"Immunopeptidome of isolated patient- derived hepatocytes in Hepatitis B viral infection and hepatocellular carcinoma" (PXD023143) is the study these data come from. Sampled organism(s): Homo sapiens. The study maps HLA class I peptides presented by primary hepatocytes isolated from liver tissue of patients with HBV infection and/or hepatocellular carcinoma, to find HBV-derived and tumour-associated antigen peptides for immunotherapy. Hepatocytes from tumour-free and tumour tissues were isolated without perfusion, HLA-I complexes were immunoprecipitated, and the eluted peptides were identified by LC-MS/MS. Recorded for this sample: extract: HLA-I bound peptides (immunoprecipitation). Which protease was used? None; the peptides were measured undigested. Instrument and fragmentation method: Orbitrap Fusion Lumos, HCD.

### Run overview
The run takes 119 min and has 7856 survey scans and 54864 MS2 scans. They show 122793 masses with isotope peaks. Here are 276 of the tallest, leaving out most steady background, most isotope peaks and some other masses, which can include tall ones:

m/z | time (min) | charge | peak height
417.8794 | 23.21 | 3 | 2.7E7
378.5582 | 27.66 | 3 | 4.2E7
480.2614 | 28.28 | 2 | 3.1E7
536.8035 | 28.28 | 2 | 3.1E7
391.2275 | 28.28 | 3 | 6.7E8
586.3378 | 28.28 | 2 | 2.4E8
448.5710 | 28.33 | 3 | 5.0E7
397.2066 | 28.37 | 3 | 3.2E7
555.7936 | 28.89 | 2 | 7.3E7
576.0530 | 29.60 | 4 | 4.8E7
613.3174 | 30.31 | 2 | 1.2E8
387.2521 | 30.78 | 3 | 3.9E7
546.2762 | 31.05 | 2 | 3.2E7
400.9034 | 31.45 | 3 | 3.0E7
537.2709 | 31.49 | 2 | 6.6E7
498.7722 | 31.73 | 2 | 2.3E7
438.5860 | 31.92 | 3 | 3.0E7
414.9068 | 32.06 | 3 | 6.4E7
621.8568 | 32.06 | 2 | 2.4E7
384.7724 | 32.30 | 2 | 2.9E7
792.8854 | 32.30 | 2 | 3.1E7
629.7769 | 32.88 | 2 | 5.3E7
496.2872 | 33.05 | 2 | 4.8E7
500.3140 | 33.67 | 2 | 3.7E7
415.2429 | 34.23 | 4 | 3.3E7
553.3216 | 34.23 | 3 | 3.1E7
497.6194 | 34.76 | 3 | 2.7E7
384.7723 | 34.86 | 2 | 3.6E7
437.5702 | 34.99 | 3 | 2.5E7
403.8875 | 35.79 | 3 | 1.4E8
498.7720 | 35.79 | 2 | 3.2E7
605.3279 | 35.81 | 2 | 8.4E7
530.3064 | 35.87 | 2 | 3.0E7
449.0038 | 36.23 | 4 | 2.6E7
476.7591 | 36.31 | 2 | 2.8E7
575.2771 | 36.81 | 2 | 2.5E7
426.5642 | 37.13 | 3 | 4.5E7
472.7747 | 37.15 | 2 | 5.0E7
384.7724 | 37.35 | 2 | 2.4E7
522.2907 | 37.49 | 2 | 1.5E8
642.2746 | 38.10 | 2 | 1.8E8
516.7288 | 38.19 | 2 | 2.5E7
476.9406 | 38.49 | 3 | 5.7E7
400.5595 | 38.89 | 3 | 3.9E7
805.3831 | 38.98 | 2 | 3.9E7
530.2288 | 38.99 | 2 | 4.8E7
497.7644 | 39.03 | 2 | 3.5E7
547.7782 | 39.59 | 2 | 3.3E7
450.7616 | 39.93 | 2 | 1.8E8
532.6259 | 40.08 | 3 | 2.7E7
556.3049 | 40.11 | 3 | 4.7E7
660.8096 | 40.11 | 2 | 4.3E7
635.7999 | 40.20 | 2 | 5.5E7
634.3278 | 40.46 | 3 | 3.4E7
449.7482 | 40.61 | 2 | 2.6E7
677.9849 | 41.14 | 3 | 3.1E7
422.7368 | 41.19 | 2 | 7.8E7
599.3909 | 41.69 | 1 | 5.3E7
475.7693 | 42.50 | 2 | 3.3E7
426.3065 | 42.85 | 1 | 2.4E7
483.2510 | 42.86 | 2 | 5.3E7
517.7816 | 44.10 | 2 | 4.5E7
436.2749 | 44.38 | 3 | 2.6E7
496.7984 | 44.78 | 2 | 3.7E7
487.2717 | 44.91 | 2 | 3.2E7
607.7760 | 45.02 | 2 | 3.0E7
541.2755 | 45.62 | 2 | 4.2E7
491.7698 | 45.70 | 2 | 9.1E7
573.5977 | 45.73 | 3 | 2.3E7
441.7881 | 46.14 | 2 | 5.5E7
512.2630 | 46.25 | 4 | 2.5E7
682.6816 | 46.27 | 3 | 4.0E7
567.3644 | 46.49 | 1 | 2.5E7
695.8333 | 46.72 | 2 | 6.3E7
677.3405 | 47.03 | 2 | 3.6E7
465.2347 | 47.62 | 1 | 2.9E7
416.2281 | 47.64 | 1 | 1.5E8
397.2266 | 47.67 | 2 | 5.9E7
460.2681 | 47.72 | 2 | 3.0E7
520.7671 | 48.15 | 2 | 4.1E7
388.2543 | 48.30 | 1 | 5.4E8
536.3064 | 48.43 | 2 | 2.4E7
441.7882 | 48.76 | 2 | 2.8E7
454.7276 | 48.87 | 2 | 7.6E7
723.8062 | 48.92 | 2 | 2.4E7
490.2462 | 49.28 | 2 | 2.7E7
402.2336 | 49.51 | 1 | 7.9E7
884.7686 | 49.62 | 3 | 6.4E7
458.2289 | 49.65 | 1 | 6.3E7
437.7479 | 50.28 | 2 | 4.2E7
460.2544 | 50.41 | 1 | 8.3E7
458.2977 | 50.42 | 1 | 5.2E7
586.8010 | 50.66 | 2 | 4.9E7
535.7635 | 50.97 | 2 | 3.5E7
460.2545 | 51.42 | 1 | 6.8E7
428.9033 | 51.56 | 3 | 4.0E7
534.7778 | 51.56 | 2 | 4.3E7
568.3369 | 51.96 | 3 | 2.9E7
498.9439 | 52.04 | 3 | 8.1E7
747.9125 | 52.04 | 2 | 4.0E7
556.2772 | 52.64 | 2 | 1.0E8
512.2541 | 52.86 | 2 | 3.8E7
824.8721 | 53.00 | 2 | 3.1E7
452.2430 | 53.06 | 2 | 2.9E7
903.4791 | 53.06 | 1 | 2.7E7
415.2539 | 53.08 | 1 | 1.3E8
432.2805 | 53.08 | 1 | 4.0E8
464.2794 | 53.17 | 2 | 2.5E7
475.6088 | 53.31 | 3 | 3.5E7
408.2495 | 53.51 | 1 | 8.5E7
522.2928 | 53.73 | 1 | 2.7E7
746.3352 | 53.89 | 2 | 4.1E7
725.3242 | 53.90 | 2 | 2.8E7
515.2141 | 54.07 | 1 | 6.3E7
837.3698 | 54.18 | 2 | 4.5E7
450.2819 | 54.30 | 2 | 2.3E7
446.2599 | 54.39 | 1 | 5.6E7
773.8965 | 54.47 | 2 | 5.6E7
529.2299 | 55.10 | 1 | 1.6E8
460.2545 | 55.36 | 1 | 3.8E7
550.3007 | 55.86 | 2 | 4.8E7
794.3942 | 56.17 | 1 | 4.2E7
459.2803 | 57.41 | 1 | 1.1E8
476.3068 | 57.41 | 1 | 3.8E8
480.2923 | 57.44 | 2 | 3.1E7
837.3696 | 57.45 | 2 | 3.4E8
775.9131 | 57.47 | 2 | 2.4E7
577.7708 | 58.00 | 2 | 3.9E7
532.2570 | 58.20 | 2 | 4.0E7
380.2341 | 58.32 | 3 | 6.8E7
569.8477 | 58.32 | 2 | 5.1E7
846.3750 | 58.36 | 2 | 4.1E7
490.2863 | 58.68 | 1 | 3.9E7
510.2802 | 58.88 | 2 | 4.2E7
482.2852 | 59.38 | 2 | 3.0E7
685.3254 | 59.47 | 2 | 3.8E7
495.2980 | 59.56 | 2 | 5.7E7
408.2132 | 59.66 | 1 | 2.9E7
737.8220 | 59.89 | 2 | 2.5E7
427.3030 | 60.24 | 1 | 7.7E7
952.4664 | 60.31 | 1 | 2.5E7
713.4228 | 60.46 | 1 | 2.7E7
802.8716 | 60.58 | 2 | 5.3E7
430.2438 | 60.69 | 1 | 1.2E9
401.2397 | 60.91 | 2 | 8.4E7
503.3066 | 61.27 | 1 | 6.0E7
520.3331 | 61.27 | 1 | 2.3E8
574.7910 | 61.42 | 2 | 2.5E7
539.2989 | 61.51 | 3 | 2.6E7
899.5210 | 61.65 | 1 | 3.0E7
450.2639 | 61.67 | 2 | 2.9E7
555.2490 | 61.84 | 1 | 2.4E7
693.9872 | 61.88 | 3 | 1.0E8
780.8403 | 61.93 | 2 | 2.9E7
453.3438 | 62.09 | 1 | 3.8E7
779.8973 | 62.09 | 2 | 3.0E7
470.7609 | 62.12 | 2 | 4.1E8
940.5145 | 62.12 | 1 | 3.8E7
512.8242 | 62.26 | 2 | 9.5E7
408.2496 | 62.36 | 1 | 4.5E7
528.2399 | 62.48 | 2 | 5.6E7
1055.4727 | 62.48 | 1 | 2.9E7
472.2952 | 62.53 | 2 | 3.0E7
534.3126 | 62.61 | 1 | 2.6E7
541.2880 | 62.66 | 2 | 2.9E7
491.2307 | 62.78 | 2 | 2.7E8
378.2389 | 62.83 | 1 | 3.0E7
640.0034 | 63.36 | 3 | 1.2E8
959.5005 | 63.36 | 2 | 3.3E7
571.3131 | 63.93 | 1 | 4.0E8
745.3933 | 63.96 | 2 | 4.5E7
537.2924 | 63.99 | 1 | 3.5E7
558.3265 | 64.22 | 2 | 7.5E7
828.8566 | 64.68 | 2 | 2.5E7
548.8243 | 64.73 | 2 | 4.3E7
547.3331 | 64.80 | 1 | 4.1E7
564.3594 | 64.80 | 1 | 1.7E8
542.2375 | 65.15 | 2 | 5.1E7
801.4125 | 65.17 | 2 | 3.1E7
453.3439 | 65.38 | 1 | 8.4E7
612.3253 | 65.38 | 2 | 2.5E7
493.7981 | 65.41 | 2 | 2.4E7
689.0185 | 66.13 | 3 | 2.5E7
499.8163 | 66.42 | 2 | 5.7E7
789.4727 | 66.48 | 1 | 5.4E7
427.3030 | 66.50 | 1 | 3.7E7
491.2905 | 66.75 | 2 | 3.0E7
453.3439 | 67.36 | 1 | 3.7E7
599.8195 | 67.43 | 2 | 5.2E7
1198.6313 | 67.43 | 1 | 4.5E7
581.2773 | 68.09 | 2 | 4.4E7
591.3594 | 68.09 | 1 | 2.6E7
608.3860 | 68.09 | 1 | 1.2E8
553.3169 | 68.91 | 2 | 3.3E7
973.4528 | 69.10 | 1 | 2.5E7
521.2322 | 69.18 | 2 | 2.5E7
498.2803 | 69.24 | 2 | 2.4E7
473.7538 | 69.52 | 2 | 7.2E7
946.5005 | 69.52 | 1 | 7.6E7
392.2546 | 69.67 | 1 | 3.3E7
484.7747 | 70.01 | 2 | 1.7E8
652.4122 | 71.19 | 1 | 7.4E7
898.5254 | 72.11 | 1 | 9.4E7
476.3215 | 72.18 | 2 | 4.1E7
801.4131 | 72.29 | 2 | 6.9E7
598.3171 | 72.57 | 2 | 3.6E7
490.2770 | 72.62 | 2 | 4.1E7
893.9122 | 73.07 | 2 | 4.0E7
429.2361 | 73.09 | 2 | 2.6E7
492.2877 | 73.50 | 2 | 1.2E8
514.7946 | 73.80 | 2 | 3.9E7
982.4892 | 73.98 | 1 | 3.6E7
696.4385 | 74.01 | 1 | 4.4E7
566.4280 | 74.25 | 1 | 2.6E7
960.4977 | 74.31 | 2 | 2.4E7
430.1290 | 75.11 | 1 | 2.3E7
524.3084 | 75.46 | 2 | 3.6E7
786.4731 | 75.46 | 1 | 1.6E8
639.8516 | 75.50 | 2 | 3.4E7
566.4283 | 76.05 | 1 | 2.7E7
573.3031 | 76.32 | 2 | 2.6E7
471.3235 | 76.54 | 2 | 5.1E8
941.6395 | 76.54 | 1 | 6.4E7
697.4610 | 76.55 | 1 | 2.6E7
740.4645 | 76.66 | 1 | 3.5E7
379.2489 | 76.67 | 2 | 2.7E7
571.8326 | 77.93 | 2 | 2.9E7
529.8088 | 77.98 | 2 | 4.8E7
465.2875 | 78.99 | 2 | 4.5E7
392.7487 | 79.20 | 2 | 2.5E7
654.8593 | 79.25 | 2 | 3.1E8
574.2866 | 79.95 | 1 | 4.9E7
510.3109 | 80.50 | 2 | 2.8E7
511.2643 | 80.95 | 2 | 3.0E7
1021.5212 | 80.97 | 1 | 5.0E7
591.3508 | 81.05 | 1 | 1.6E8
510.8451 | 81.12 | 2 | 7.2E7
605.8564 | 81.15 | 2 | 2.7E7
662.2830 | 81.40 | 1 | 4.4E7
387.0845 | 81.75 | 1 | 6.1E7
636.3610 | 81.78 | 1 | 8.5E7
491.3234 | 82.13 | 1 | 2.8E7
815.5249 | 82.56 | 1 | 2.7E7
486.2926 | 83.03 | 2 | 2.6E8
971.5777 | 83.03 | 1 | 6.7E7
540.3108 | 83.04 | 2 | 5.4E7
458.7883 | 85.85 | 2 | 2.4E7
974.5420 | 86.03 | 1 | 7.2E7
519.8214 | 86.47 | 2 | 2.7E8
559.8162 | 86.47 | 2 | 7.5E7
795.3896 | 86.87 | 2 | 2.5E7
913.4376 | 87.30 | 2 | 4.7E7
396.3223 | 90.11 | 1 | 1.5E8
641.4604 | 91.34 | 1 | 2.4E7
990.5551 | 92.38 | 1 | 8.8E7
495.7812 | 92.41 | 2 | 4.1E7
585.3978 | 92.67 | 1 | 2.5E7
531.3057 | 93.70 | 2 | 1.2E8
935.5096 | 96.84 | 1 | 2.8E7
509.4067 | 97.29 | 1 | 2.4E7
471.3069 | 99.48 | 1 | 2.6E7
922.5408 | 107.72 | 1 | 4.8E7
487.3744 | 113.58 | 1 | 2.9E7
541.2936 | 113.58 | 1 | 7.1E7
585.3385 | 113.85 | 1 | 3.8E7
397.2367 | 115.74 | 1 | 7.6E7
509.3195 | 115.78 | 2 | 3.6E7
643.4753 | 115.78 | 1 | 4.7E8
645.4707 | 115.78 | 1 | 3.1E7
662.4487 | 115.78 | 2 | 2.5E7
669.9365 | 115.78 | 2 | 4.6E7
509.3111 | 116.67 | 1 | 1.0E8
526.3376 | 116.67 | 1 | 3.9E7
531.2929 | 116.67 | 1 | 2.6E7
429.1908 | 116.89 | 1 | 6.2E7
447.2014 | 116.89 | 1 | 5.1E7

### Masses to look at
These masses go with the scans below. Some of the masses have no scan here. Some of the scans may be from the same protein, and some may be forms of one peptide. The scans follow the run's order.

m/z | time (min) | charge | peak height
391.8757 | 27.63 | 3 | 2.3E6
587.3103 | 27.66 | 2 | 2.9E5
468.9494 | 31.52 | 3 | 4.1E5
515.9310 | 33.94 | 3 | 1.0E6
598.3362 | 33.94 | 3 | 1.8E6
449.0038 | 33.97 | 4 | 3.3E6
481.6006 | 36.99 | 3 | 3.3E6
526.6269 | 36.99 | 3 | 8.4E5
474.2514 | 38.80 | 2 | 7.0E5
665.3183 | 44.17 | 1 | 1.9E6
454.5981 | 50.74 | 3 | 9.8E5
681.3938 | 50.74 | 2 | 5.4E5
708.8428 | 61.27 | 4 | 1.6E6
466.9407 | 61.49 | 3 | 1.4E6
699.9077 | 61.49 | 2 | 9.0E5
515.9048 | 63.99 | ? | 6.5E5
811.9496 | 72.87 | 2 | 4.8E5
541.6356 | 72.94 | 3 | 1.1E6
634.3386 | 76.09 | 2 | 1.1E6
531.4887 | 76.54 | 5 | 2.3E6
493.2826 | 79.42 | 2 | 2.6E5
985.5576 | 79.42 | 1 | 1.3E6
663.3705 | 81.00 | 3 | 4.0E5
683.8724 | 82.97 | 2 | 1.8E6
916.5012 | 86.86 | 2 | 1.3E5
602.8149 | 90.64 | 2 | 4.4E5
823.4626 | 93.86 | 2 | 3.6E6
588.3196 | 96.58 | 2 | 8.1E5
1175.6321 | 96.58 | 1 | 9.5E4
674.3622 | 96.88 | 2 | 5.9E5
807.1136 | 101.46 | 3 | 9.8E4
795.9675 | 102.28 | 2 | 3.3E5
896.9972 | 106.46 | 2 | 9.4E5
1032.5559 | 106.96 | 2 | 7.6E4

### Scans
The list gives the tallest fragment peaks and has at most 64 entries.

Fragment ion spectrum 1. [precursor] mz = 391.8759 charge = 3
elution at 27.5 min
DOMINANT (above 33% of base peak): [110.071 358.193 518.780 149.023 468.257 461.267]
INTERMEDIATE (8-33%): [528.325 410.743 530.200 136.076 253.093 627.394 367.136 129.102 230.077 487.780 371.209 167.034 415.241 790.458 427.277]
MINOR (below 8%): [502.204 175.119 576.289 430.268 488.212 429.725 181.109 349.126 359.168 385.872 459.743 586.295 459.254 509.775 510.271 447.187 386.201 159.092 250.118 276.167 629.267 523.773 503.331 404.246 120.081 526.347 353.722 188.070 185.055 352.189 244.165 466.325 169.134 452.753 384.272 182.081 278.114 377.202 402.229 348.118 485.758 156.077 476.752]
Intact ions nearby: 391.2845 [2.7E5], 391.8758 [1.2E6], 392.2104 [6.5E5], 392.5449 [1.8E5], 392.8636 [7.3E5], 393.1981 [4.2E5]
Explained peaks: 110.07 Imm-H, 518.78 y8^2+, 461.27 y7^2+, 528.33 y4-NH3, 530.20 b4, 136.08 Imm-Y, 253.09 b2, 627.39 y5-NH3, 367.14 b3, 230.08 internal-DN, 415.24 y3-NH3, 790.46 y6-NH3, 502.20 a4, 349.13 b3-H2O, 385.87 parent-H2O^3+, 509.78 y8-H2O^2+, 510.27 y8-NH3^2+, 386.20 parent-NH3^3+, 250.12 internal-NY-CO, 276.17 y2, 629.27 b5, 404.25 y6^2+, 452.75 y7-NH3^2+, 278.11 internal-NY
Peptide call: HDNYVIRRT
Reliability: high, 99%

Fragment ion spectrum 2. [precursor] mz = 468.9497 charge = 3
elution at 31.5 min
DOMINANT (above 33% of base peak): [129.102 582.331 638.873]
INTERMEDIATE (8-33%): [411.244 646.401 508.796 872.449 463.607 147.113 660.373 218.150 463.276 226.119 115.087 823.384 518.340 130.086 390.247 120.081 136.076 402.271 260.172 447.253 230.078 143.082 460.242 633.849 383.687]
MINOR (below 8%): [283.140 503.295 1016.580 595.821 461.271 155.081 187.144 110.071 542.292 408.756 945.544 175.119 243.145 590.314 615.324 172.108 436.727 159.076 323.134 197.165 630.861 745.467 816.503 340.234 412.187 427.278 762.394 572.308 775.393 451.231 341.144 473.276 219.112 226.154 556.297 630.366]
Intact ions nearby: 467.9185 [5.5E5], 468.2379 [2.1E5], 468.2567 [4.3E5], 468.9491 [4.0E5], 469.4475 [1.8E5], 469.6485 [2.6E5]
Explained peaks: 129.10 y1-H2O, 582.33 y10^2+, 638.87 y11^2+, 646.40 y5, 508.80 y9^2+, 463.61 parent-NH3^3+ iso1, 147.11 y1, 660.37 b6, 463.28 parent-NH3^3+, 518.34 y4, 130.09 y1-NH3, 390.25 y3, 120.08 Imm-F, 1016.58 y9, 408.76 y7^2+, 945.54 y8, 630.86 y11-NH3^2+ iso1, 745.47 y6, 816.50 y7, 572.31 b5-NH3, 473.28 y8^2+, 630.37 y11-NH3^2+
Peptide call: KLFAEAVQKSRK
Reliability: high, 99%

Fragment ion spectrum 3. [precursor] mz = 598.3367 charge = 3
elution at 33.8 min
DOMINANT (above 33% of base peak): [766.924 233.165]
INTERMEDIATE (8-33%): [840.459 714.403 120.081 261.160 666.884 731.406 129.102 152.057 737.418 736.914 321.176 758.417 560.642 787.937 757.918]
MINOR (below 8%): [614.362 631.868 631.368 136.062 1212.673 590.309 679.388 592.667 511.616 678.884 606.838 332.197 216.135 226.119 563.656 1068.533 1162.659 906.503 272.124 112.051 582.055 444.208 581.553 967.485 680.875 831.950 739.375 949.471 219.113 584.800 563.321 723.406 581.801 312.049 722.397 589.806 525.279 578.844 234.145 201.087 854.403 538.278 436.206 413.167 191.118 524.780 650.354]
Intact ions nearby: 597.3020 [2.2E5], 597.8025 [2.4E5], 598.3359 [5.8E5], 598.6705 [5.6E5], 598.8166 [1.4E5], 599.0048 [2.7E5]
Explained peaks: 766.92 y14^2+, 233.17 a2, 840.46 y15^2+, 120.08 Imm-F, 261.16 b2, 666.88 y12^2+, 731.41 y13^2+, 737.42 b13^2+ iso1, 736.91 b13^2+, 321.18 y3, 758.42 y14-NH3^2+, 560.64 y15^3+, 757.92 y14-H2O^2+, 631.87 y11^2+ iso1, 631.37 y11^2+, 592.67 parent-NH3^3+, 511.62 y14^3+, 332.20 b3, 216.14 y2-H2O, 1162.66 y10, 906.50 y8, 272.12 internal-AEA, 831.95 y15-NH3^2+, 219.11 internal-FA, 722.40 y13-H2O^2+, 234.15 y2, 201.09 internal-AE, 436.21 y4, 191.12 internal-FA-CO
Peptide call: LFAEAVQKSRKVDSKS
Reliability: high, 99%

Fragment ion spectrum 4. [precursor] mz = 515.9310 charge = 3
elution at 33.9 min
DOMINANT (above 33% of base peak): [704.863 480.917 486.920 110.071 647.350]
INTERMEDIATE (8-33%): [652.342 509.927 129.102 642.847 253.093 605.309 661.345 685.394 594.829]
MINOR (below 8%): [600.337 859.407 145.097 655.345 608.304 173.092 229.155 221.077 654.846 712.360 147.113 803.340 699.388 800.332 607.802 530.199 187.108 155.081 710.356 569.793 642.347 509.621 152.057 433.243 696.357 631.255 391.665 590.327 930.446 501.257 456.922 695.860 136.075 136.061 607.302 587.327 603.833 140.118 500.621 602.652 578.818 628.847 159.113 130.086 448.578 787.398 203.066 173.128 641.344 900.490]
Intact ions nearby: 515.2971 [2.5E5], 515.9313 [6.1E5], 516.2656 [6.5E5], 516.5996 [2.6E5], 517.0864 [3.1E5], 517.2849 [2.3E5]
Against scan 1, the neutral mass is about 372.17 Da heavier. Shared peaks include scan 1's b2 and b4. Moved by the same mass, divided by the ion's charge: that scan's y6^2+ to 590.33 (y10^2+ here), y7^2+ to 647.35 (y11^2+ here), y8^2+ to 704.86 (y12^2+ here).
Explained peaks: 704.86 y12^2+, 110.07 Imm-H, 647.35 y11^2+, 509.93 parent-H2O^3+, 253.09 b2, 605.31 b10-NH3^2+, 145.10 internal-TA-CO, 655.35 b11-NH3^2+ iso1, 173.09 internal-TA, 221.08 y2, 654.85 b11-NH3^2+, 712.36 b12-NH3^2+, 530.20 b4, 155.08 internal-TA-H2O, 569.79 b9-NH3^2+, 696.36 y12-H2O^2+ iso1, 590.33 y10^2+, 695.86 y12-H2O^2+, 136.08 Imm-Y, 203.07 y2-H2O, 900.49 y8-NH3
Peptide call: HDNYVIRRTAVDS
Reliability: fairly high, 90%

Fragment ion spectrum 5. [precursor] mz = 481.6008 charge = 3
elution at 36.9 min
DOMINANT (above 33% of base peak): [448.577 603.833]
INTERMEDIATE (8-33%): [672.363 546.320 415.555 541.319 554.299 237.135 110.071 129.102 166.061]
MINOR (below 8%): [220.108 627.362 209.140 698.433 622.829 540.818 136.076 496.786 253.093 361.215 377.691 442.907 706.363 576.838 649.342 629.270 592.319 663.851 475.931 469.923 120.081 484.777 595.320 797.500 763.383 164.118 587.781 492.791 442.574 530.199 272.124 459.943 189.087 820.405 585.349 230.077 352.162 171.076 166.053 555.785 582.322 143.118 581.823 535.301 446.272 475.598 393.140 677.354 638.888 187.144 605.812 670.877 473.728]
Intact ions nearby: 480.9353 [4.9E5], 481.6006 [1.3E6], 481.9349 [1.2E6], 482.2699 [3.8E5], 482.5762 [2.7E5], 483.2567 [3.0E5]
Explained peaks: 448.58 y11^3+, 603.83 y10^2+, 672.36 y11^2+, 546.32 y9^2+, 237.14 b2, 110.07 Imm-H, 209.14 a2, 698.43 y6-NH3, 136.08 Imm-Y, 629.27 b5, 663.85 y11-NH3^2+, 595.32 y10-NH3^2+, 797.50 y7-NH3, 530.20 internal-HDNY, 585.35 y5-NH3, 352.16 b3, 446.27 y4, 475.60 parent-H2O^3+, 393.14 internal-DNY
Peptide call: VHDNYVIRRTAV
Reliability: fairly high, 90%

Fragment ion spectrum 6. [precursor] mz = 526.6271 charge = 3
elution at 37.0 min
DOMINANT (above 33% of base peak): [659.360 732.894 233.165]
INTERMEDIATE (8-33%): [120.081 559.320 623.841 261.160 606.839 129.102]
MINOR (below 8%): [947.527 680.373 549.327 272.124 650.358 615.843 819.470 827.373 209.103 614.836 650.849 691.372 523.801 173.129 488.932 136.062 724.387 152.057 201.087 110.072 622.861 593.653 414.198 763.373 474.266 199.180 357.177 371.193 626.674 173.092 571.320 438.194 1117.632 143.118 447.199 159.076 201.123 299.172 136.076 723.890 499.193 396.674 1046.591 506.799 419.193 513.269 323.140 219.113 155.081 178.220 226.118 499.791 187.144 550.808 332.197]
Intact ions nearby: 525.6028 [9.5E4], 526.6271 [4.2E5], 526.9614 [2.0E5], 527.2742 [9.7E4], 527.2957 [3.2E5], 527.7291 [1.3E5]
Against scan 3, the neutral mass is about 215.13 Da lighter. Shared peaks include scan 3's b2 and b3. Moved by the same mass, divided by the ion's charge: scan 3's y8 to 691.37 (y6 here), y10 to 947.53 (y8 here), y11^2+ to 523.80 (y9^2+ here), y12^2+ to 559.32 (y10^2+ here), y13^2+ to 623.84 (y11^2+ here).
Explained peaks: 659.36 y12^2+, 732.89 y13^2+, 233.17 a2, 120.08 Imm-F, 559.32 y10^2+, 623.84 y11^2+, 261.16 b2, 947.53 y8, 272.12 internal-AEA, 650.36 y12-H2O^2+, 819.47 y7, 614.84 y11-H2O^2+, 650.85 y12-NH3^2+, 691.37 y6, 523.80 y9^2+, 488.93 y13^3+, 724.39 y13-NH3^2+, 201.09 internal-AE, 474.27 y8^2+, 371.19 internal-AEAV, 173.09 internal-AE-CO, 1117.63 y10, 299.17 internal-AVQ, 723.89 y13-H2O^2+, 1046.59 y9, 419.19 internal-FAEA, 219.11 internal-FA, 550.81 y10-NH3^2+, 332.20 b3
Peptide call: LFAEAVQKSRKVDS
Reliability: high, 99%

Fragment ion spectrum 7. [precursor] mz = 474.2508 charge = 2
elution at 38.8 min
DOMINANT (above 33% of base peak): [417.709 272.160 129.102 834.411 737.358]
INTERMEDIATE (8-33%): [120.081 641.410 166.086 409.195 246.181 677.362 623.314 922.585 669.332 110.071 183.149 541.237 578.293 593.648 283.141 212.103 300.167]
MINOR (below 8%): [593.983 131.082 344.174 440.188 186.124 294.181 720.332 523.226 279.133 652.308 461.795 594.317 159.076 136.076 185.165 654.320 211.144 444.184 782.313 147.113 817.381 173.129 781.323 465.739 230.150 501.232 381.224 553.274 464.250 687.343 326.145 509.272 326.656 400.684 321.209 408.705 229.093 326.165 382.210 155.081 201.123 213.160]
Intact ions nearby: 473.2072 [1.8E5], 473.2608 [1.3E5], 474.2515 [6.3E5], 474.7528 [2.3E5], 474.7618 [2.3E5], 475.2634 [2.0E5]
Explained peaks: 417.71 y7^2+, 834.41 y7, 737.36 y6, 120.08 Imm-F, 166.09 y1, 409.20 y7-NH3^2+, 623.31 y5, 669.33 internal-PNNNTK, 183.15 a2, 541.24 internal-PNNNT, 212.10 internal-PN, 440.19 internal-PNNN, 294.18 y2, 720.33 y6-NH3, 654.32 b6, 211.14 b2, 444.18 internal-NNNT, 817.38 y7-NH3, 465.74 parent-NH3^2+, 230.15 internal-TK, 553.27 b5, 326.15 internal-PNN, 509.27 y4, 408.71 y7-H2O^2+, 229.09 internal-NN
Peptide call: LPNNNTKF
Reliability: high, 99%

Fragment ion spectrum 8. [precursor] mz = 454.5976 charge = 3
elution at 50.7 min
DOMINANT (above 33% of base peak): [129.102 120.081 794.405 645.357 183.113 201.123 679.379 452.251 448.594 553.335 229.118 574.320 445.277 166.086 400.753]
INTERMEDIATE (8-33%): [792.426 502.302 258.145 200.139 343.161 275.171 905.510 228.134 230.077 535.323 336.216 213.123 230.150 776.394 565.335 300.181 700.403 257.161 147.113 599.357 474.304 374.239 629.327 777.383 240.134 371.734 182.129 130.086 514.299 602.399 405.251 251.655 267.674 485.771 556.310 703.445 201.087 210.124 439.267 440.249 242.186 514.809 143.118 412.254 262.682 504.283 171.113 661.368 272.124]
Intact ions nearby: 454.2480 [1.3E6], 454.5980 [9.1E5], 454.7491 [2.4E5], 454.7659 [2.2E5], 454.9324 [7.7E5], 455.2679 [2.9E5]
Explained peaks: 129.10 y1-H2O, 120.08 Imm-F, 645.36 y6, 448.59 parent-H2O^3+, 553.34 b5-NH3, 574.32 y5, 445.28 y4, 792.43 y7, 258.15 y2-NH3, 200.14 a2, 275.17 y2, 905.51 y8, 228.13 b2, 700.40 b6-NH3, 257.16 y2-H2O, 147.11 y1, 374.24 y3, 130.09 y1-NH3, 485.77 b9-H2O^2+, 556.31 y5-H2O, 210.12 b2-H2O, 439.27 b4-H2O, 440.25 b4-NH3, 272.12 internal-AEA
Peptide call: QVTKLFAEAVQK
Reliability: high, 99%

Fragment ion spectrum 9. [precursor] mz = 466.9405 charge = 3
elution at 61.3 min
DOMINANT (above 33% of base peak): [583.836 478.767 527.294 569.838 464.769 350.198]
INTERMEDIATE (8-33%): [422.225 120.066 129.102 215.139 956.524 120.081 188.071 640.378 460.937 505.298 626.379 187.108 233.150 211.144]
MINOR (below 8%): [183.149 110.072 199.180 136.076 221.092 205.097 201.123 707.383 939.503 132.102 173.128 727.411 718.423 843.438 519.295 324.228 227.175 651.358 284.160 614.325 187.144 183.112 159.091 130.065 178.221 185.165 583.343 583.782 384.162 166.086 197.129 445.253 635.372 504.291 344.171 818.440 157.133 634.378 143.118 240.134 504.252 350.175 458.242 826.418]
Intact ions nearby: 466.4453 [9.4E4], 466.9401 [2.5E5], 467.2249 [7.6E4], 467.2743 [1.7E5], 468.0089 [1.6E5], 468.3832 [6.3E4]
Explained peaks: 583.84 b11^2+, 478.77 b9^2+, 527.29 b10^2+, 350.20 b6^2+, 422.23 b8^2+, 120.07 y1, 215.14 y2-H2O, 956.52 b9, 640.38 b12^2+, 460.94 parent-H2O^3+, 233.15 y2, 211.14 internal-IP, 183.15 internal-IP-CO, 199.18 internal-LL-CO, 939.50 b9-NH3, 843.44 b8, 324.23 internal-IPL, 227.18 internal-LL, 826.42 b8-NH3
Peptide call: RRTAVDSGIPLLT
Reliability: high, 99%

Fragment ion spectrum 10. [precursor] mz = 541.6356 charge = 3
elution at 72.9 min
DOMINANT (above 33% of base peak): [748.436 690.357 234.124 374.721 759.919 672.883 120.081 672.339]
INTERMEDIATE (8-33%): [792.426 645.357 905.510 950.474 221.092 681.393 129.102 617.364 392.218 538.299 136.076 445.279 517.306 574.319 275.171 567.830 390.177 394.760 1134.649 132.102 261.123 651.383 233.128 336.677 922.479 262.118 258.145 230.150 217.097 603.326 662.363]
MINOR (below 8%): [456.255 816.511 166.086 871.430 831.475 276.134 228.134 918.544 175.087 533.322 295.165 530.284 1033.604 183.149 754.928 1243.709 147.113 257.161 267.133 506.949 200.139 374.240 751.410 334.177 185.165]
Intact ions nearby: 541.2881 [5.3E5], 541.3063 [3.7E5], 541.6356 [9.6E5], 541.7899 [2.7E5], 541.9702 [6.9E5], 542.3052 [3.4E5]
Compared with scan 8, this peptide measures about 261.11 Da heavier. Shared peaks include scan 8's y1, y2, y3, y4, y5, y6, y7 and y8.
Explained peaks: 234.12 a2, 672.88 y12-NH3^2+, 120.08 Imm-F, 792.43 y7, 645.36 y6, 905.51 y8, 681.39 y12^2+, 129.10 y1-H2O, 617.36 y11^2+, 445.28 y4, 517.31 y9^2+, 574.32 y5, 275.17 y2, 567.83 y10^2+, 390.18 b3, 1134.65 y10, 262.12 b2, 258.15 y2-NH3, 831.48 b7, 1033.60 y9, 754.93 y13^2+, 147.11 y1, 257.16 y2-H2O, 374.24 y3
Peptide call: NFQVTKLFAEAVQK
Reliability: high, 99%

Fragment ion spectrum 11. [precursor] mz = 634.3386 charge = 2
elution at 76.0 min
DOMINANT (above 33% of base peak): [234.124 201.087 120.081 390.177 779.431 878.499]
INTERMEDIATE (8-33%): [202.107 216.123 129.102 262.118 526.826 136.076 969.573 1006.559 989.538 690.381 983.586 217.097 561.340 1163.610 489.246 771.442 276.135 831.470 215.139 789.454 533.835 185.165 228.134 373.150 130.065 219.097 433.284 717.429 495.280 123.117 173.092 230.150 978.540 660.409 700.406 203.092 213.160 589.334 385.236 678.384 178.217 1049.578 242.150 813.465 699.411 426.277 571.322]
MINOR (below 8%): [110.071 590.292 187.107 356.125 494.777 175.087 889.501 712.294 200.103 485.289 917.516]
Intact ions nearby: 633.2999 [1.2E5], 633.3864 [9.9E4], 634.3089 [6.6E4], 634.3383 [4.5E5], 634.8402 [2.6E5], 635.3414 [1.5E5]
Against scan 10, the neutral mass is about 355.22 Da lighter. Shared peaks include that scan's b2, b3 and b7. Shifted by that mass: that scan's y5 to 219.10 (y2 here), y9 to 678.38 (y6 here), y10 to 779.43 (y7 here).
Explained peaks: 234.12 a2, 201.09 y2-H2O, 120.08 Imm-F, 390.18 b3, 779.43 y7, 878.50 y8, 262.12 b2, 1006.56 y9, 989.54 y9-NH3, 489.25 b4, 276.14 internal-FQ, 831.47 b7, 228.13 internal-QV, 373.15 b3-NH3, 219.10 y2, 230.15 internal-TK, 978.54 b8, 678.38 y6, 1049.58 b9, 813.47 b7-H2O, 590.29 b5, 494.78 y9-H2O^2+
Peptide call: NFQVTKLFAEA
Reliability: high, 99%

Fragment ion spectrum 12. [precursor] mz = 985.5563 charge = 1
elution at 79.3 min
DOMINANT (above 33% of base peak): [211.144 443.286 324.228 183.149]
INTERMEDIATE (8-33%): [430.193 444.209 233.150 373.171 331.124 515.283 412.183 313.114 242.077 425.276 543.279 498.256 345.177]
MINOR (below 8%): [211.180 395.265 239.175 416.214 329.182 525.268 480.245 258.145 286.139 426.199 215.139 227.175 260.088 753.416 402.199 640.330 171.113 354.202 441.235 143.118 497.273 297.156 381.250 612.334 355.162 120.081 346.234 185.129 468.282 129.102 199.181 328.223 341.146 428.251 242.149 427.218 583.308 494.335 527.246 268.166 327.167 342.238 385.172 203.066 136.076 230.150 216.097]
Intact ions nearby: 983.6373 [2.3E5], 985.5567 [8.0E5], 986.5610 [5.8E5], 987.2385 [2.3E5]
Relative to scan 9, this peptide measures about 413.25 Da lighter. Shared peaks include scan 9's y2. Shifted by that mass: scan 9's b8 to 430.19 (b5 here), b9 to 543.28 (b6 here).
Explained peaks: 443.29 y4, 324.23 internal-IPL, 430.19 b5, 233.15 y2, 373.17 b4, 515.28 a6, 412.18 b5-H2O, 242.08 internal-DSG-H2O, 425.28 y4-H2O, 543.28 b6, 345.18 a4, 525.27 b6-H2O, 258.15 a3, 286.14 b3, 215.14 y2-H2O, 260.09 internal-DSG, 753.42 b8, 402.20 a5, 640.33 b7, 171.11 b2, 143.12 a2, 381.25 internal-GIPL, 612.33 a7, 346.23 y3, 328.22 y3-H2O, 268.17 internal-GIP
Peptide call: AVDSGIPLLT
Reliability: high, 99%

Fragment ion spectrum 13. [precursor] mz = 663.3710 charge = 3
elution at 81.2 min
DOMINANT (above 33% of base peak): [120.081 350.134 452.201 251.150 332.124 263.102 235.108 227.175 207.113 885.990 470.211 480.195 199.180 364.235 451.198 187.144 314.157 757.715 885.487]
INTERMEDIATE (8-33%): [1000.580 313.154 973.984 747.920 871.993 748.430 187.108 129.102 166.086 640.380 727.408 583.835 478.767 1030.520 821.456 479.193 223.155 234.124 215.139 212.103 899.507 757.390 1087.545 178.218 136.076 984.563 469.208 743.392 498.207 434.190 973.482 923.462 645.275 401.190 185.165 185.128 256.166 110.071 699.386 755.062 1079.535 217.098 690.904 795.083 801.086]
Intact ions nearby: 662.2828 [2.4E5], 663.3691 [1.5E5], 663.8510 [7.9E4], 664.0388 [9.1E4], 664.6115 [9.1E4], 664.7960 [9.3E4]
Compared with scan 9, this peptide measures about 589.29 Da heavier. Shared peaks include that scan's b9^2+, b11^2+ and b12^2+.
Explained peaks: 120.08 Imm-F, 885.99 b16^2+ iso1, 885.49 b16^2+, 747.92 b14^2+, 640.38 b12^2+, 583.84 b11^2+, 478.77 b9^2+, 821.46 b15^2+, 699.39 b6, 690.90 b13^2+
Peptide call: RRTAVDSGIPLLTNFQVT
Reliability: fairly high, 90%

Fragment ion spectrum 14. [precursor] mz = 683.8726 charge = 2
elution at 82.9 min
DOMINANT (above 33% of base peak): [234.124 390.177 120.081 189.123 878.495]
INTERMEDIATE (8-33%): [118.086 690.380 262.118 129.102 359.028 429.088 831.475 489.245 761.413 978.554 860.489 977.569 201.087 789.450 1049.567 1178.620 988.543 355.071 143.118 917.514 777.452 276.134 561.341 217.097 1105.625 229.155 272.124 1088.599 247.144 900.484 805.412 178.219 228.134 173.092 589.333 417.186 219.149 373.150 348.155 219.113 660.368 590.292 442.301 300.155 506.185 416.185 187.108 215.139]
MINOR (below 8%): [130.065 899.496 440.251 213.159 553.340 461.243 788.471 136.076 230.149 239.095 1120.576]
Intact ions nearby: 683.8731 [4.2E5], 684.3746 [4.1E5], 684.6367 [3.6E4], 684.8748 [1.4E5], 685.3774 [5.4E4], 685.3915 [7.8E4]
Compared with scan 11, this peptide measures about 99.07 Da heavier. Shared peaks include scan 11's b2, b3, b4, b5 and b7. Shifted by that mass: that scan's y6 to 777.45 (y7 here), y7 to 878.50 (y8 here), y8 to 977.57 (y9 here), y9 to 1105.63 (y10 here).
Explained peaks: 234.12 a2, 390.18 b3, 120.08 Imm-F, 189.12 y2, 878.50 y8, 118.09 y1, 262.12 b2, 831.48 b7, 489.25 b4, 860.49 y8-H2O, 977.57 y9, 201.09 internal-AE, 1178.62 b10, 777.45 y7, 276.13 internal-FQ, 1105.63 y10, 272.12 internal-AEA, 1088.60 y10-NH3, 228.13 internal-QV, 173.09 internal-AE-CO, 373.15 b3-NH3, 348.16 internal-FAE, 219.11 internal-FA, 590.29 b5, 442.30 internal-VTKL, 300.16 y3-H2O, 461.24 internal-LFAE, 230.15 internal-TK
Peptide call: NFQVTKLFAEAV
Reliability: high, 99%

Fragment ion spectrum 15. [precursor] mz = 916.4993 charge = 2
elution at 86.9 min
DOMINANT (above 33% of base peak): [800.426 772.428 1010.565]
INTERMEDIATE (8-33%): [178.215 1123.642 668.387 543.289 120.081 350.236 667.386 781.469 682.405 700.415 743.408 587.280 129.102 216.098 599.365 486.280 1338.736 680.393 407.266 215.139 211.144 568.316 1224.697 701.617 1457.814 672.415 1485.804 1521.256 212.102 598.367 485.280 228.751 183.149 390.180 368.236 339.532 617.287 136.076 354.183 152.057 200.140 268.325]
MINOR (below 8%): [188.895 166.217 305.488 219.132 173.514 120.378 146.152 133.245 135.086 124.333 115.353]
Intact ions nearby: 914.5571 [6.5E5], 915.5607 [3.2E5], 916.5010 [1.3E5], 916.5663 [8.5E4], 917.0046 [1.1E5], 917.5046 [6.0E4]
Explained peaks: 800.43 b8, 772.43 a8, 1010.57 b10, 1123.64 b11, 543.29 b5, 120.08 Imm-F, 743.41 b14^2+, 1338.74 b13, 1224.70 b12, 1457.81 a14, 1485.80 b14, 390.18 internal-NFQ, 219.13 y2
Peptide call: RTAVDSGIPLLTNFQVT
Reliability: high, 99%

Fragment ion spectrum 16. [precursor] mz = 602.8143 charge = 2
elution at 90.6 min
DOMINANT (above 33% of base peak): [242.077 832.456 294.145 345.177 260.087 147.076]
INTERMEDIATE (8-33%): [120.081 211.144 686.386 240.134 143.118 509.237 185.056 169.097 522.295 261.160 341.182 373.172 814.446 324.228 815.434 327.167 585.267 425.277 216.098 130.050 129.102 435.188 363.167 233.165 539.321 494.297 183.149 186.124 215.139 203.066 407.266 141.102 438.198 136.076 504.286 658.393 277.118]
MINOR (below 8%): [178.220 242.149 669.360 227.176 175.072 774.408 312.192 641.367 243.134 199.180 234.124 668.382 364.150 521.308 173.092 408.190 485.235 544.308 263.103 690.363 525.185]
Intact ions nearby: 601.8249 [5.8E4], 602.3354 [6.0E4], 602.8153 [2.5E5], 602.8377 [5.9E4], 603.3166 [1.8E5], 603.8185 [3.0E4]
Explained peaks: 242.08 b3-H2O, 832.46 y7, 294.15 y2, 345.18 a4, 260.09 b3, 147.08 y1, 120.08 Imm-F, 211.14 internal-IP, 686.39 internal-PLLTNF, 509.24 y4, 185.06 b2-H2O, 373.17 b4, 814.45 y7-H2O, 324.23 internal-IPL, 815.43 y7-NH3, 425.28 internal-PLLT, 216.10 internal-TN, 130.05 y1-NH3, 363.17 internal-TNF, 539.32 internal-PLLTN, 183.15 internal-IP-CO, 215.14 internal-LT, 203.07 b2, 277.12 y2-NH3, 227.18 internal-LL, 175.07 a2, 199.18 internal-LL-CO, 408.19 y3
Peptide call: DSGIPLLTNFQ
Reliability: high, 99%

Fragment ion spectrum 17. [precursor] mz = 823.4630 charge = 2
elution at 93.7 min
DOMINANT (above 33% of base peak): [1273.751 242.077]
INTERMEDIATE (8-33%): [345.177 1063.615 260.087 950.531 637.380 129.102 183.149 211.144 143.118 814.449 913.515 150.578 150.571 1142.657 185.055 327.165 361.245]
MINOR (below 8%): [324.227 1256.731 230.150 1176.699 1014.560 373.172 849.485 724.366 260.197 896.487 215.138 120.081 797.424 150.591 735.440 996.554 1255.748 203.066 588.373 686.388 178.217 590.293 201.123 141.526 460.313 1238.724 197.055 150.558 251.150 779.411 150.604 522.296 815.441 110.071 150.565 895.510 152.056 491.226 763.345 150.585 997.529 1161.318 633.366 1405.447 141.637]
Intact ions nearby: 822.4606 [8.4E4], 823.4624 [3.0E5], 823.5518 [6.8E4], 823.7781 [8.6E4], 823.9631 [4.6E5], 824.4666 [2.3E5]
Relative to scan 16, this peptide measures about 441.30 Da heavier. The peaks in common include that scan's b2, b3 and b4. Shifted by that mass: scan 16's y1 to 588.37 (y5 here), y2 to 735.44 (y6 here), y3 to 849.49 (y7 here), y4 to 950.53 (y8 here), y7 to 1273.75 (y11 here).
Explained peaks: 1273.75 y11, 242.08 b3-H2O, 345.18 a4, 1063.62 y9, 260.09 b3, 950.53 y8, 637.38 y11^2+, 183.15 internal-IP-CO, 211.14 internal-IP, 814.45 parent-H2O^2+, 185.06 b2-H2O, 361.25 y3, 324.23 internal-IPL, 1256.73 y11-NH3, 230.15 internal-TK, 1176.70 y10, 373.17 b4, 849.49 y7, 260.20 y2, 215.14 internal-LT, 120.08 Imm-F, 735.44 y6, 1255.75 y11-H2O, 203.07 b2, 588.37 y5, 686.39 internal-PLLTNF, 201.12 internal-VT, 460.31 y4, 491.23 internal-TNFQ
Peptide call: DSGIPLLTNFQVTKL
Reliability: high, 99%

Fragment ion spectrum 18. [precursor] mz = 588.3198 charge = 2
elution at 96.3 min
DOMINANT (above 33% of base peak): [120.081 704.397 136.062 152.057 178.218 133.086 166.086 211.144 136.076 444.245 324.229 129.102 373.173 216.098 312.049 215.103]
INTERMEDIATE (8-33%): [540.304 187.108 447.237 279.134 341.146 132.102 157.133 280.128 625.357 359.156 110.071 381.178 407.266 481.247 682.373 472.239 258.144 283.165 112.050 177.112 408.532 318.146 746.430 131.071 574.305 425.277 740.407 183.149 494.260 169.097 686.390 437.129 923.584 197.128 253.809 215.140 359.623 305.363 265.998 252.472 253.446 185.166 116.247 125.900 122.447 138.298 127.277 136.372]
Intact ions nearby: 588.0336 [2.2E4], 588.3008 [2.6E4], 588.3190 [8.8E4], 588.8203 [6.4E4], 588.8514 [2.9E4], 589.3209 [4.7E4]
Explained peaks: 120.08 Imm-F, 704.40 y6, 166.09 y1, 444.25 a5, 324.23 internal-IPL, 373.17 internal-DSGI, 215.10 b2, 187.11 a2, 341.15 b4-H2O, 280.13 y2, 359.16 b4, 381.18 y3, 682.37 b7, 472.24 b5, 258.14 internal-SGI, 425.28 internal-PLLT, 494.26 y4, 686.39 y6-H2O
Peptide call: VDSGIPLLTNF
Reliability: high, 99%

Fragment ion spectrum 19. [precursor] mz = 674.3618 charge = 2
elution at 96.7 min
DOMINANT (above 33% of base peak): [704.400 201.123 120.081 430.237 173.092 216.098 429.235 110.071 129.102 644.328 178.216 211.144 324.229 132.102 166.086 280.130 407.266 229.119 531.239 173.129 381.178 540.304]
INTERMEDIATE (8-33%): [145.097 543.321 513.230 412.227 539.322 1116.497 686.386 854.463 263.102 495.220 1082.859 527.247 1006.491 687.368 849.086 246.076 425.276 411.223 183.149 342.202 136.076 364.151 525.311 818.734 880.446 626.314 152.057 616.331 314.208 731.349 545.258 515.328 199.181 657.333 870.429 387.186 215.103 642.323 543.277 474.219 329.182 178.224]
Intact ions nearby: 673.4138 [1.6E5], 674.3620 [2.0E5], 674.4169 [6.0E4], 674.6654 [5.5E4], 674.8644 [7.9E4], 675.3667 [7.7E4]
Relative to scan 18, this peptide measures about 172.08 Da heavier. Recurring here: scan 18's y1, y2, y3 and y6. Moved by the same mass: scan 18's b2 to 387.19 (b4 here), b4 to 531.24 (b6 here), b5 to 644.33 (b7 here), b7 to 854.46 (b9 here).
Explained peaks: 704.40 y6, 120.08 Imm-F, 173.09 b2, 644.33 b7, 324.23 internal-IPL, 166.09 y1, 280.13 y2, 531.24 b6, 381.18 y3, 145.10 a2, 513.23 b6-H2O, 539.32 internal-PLLTN, 686.39 y6-H2O, 854.46 b9, 263.10 y2-NH3, 687.37 y6-NH3, 425.28 internal-PLLT, 364.15 y3-NH3, 626.31 b7-H2O, 616.33 a7, 387.19 b4, 474.22 b5, 329.18 internal-LTN
Peptide call: TAVDSGIPLLTNF
Reliability: high, 99%

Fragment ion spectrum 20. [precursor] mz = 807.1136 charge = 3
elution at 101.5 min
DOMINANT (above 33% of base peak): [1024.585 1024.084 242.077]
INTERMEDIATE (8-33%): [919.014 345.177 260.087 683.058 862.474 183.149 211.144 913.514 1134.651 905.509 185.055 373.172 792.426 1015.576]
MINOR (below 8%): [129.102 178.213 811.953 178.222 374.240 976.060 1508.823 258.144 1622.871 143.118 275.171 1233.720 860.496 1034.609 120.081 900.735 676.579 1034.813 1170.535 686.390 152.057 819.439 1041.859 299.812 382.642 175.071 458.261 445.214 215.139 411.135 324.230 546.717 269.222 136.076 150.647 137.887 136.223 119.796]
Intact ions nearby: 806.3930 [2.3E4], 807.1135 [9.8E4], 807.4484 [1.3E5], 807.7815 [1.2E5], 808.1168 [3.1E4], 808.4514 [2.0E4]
Relative to scan 17, this peptide measures about 773.41 Da heavier. Recurring here: scan 17's b3 and b4. Moved by the same mass, divided by the ion's charge: that scan's y3 to 1134.65 (y10 here), y4 to 1233.72 (y11 here), y11^2+ to 1024.08 (y18^2+ here).
Explained peaks: 1024.59 y18^2+ iso1, 1024.08 y18^2+, 242.08 b3-H2O, 919.01 y16^2+, 345.18 a4, 260.09 b3, 862.47 y15^2+, 183.15 internal-IP-CO, 211.14 internal-IP, 1134.65 y10, 905.51 y8, 185.06 b2-H2O, 373.17 b4, 792.43 y7, 129.10 y1-H2O, 811.95 y14^2+, 374.24 y3, 258.14 y2-NH3, 275.17 y2, 1233.72 y11, 120.08 Imm-F, 686.39 internal-PLLTNF, 175.07 a2, 215.14 internal-LT, 324.23 internal-IPL
Peptide call: DSGIPLLTNFQVTKLFAEAVQK
Reliability: high, 99%

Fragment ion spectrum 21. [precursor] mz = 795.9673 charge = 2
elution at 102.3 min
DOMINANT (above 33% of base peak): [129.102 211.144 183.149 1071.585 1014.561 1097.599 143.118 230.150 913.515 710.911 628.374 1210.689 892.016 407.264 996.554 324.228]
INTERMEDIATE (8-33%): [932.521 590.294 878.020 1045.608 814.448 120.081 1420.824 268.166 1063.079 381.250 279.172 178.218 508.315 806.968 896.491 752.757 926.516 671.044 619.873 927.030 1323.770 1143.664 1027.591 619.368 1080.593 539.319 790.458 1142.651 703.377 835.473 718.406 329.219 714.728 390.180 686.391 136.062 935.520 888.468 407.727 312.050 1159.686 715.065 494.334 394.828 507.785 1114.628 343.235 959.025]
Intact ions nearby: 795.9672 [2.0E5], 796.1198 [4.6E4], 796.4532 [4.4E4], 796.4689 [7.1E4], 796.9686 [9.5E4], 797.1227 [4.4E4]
Explained peaks: 1097.60 y9, 143.12 a2, 710.91 y12^2+, 1210.69 y10, 407.26 y3, 996.55 y8, 324.23 internal-IPL, 120.08 Imm-F, 1420.82 y12, 268.17 b3, 381.25 b4, 279.17 y2, 508.32 y4, 1323.77 y11, 539.32 internal-PLLTN, 718.41 y6-NH3, 329.22 internal-VTK, 390.18 internal-NFQ, 686.39 internal-PLLTNF, 494.33 b5, 343.24 internal-TKL
Peptide call: GIPLLTNFQVTKLF
Reliability: high, 99%

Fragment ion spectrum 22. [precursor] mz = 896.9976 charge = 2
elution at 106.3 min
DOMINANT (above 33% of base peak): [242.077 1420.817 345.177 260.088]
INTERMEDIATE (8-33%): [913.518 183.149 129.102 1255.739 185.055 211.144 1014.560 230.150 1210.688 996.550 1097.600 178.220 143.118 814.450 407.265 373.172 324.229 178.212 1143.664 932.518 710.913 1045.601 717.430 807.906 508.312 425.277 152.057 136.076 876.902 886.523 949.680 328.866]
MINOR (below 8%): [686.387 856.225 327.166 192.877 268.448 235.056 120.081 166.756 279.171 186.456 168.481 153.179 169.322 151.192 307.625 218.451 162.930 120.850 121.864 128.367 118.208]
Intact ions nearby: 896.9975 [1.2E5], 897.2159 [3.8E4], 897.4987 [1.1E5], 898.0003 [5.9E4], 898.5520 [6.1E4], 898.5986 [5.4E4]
Against scan 17, the neutral mass is about 147.07 Da heavier. Recurring here: that scan's b3 and b4. Moved by the same mass: scan 17's y2 to 407.27 (y3 here), y3 to 508.31 (y4 here), y7 to 996.55 (y8 here), y8 to 1097.60 (y9 here), y9 to 1210.69 (y10 here).
Explained peaks: 242.08 b3-H2O, 1420.82 y12, 345.18 a4, 260.09 b3, 183.15 internal-IP-CO, 185.06 b2-H2O, 211.14 internal-IP, 230.15 internal-TK, 1210.69 y10, 996.55 y8, 1097.60 y9, 814.45 b15^2+, 407.27 y3, 373.17 b4, 324.23 internal-IPL, 710.91 y12^2+, 717.43 y6-H2O, 508.31 y4, 425.28 internal-PLLT, 686.39 internal-PLLTNF, 120.08 Imm-F, 279.17 y2
Peptide call: DSGIPLLTNFQVTKLF
Reliability: high, 99%

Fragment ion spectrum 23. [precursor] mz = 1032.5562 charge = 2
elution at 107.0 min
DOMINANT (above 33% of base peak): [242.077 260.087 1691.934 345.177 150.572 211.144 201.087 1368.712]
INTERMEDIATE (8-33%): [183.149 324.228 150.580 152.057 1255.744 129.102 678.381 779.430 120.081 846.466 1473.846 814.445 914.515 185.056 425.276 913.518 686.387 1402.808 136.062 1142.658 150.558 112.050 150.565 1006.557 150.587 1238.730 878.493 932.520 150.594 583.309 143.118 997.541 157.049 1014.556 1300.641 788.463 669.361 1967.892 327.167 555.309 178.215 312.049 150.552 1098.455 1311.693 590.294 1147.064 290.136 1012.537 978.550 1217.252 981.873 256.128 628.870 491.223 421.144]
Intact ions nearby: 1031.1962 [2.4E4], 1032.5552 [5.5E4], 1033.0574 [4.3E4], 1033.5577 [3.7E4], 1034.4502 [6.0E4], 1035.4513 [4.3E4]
Compared with scan 22, the neutral mass is about 271.12 Da heavier. The peaks in common include scan 22's b3 and b15^2+. Moved by the same mass, divided by the ion's charge: that scan's y3 to 678.38 (y6 here), y4 to 779.43 (y7 here), y9 to 1368.71 (y12 here), y12 to 1691.93 (y15 here), y12^2+ to 846.47 (y15^2+ here).
Explained peaks: 242.08 b3-H2O, 260.09 b3, 1691.93 y15, 201.09 y2-H2O, 1368.71 y12, 324.23 internal-IPL, 678.38 y6, 779.43 y7, 120.08 Imm-F, 846.47 y15^2+, 814.45 b15^2+, 185.06 b2-H2O, 425.28 internal-PLLT, 686.39 internal-PLLTNF, 1006.56 y9, 878.49 y8, 583.31 b6, 555.31 a6, 290.14 y3, 491.22 internal-TNFQ
Peptide call: DSGIPLLTNFQVTKLFAEA
Reliability: high, 99%

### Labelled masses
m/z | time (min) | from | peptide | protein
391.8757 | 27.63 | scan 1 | HDNYVIRRT | CPS1
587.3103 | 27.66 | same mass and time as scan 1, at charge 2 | HDNYVIRRT | CPS1
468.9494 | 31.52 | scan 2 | KLFAEAVQKSRK | CPS1
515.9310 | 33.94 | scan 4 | HDNYVIRRTAVDS | CPS1
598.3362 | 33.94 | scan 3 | LFAEAVQKSRKVDSKS | CPS1
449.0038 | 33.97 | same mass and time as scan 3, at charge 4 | LFAEAVQKSRKVDSKS | CPS1
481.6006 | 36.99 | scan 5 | VHDNYVIRRTAV | CPS1
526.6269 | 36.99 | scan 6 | LFAEAVQKSRKVDS | CPS1
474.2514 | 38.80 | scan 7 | LPNNNTKF | CPS1
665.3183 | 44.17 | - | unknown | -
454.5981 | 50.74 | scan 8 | QVTKLFAEAVQK | CPS1
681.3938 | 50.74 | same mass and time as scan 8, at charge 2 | QVTKLFAEAVQK | CPS1
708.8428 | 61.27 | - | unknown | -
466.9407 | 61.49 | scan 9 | RRTAVDSGIPLLT | CPS1
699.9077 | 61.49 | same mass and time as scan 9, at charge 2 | RRTAVDSGIPLLT | CPS1
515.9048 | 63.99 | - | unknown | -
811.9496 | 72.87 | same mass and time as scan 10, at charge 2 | NFQVTKLFAEAVQK | CPS1
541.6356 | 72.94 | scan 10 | NFQVTKLFAEAVQK | CPS1
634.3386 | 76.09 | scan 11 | NFQVTKLFAEA | CPS1
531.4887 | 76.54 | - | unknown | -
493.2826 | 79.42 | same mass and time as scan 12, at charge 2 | AVDSGIPLLT | CPS1
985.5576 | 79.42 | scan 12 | AVDSGIPLLT | CPS1
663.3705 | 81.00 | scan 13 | RRTAVDSGIPLLTNFQVT | CPS1
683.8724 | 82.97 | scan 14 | NFQVTKLFAEAV | CPS1
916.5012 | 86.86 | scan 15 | RTAVDSGIPLLTNFQVT | CPS1
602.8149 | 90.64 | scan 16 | DSGIPLLTNFQ | CPS1
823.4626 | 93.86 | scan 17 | DSGIPLLTNFQVTKL | CPS1
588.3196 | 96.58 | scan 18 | VDSGIPLLTNF | CPS1
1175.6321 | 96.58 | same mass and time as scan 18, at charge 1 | VDSGIPLLTNF | CPS1
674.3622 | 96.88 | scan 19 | TAVDSGIPLLTNF | CPS1
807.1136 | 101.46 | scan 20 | DSGIPLLTNFQVTKLFAEAVQK | CPS1
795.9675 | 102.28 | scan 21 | GIPLLTNFQVTKLF | CPS1
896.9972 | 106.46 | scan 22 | DSGIPLLTNFQVTKLF | CPS1
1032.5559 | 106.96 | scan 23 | DSGIPLLTNFQVTKLFAEA | CPS1

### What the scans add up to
- Scans 1, 2, 3, 4, 5, 6, 7, 8, 9, 10, 11, 12, 13, 14, 15, 16, 17, 18, 19, 20, 21, 22 and 23: 23 peptides of Carbamoyl-phosphate synthase [ammonia], mitochondrial (CPS1, P31327). These scans cover residues 1438-1487 of its 1500 residues.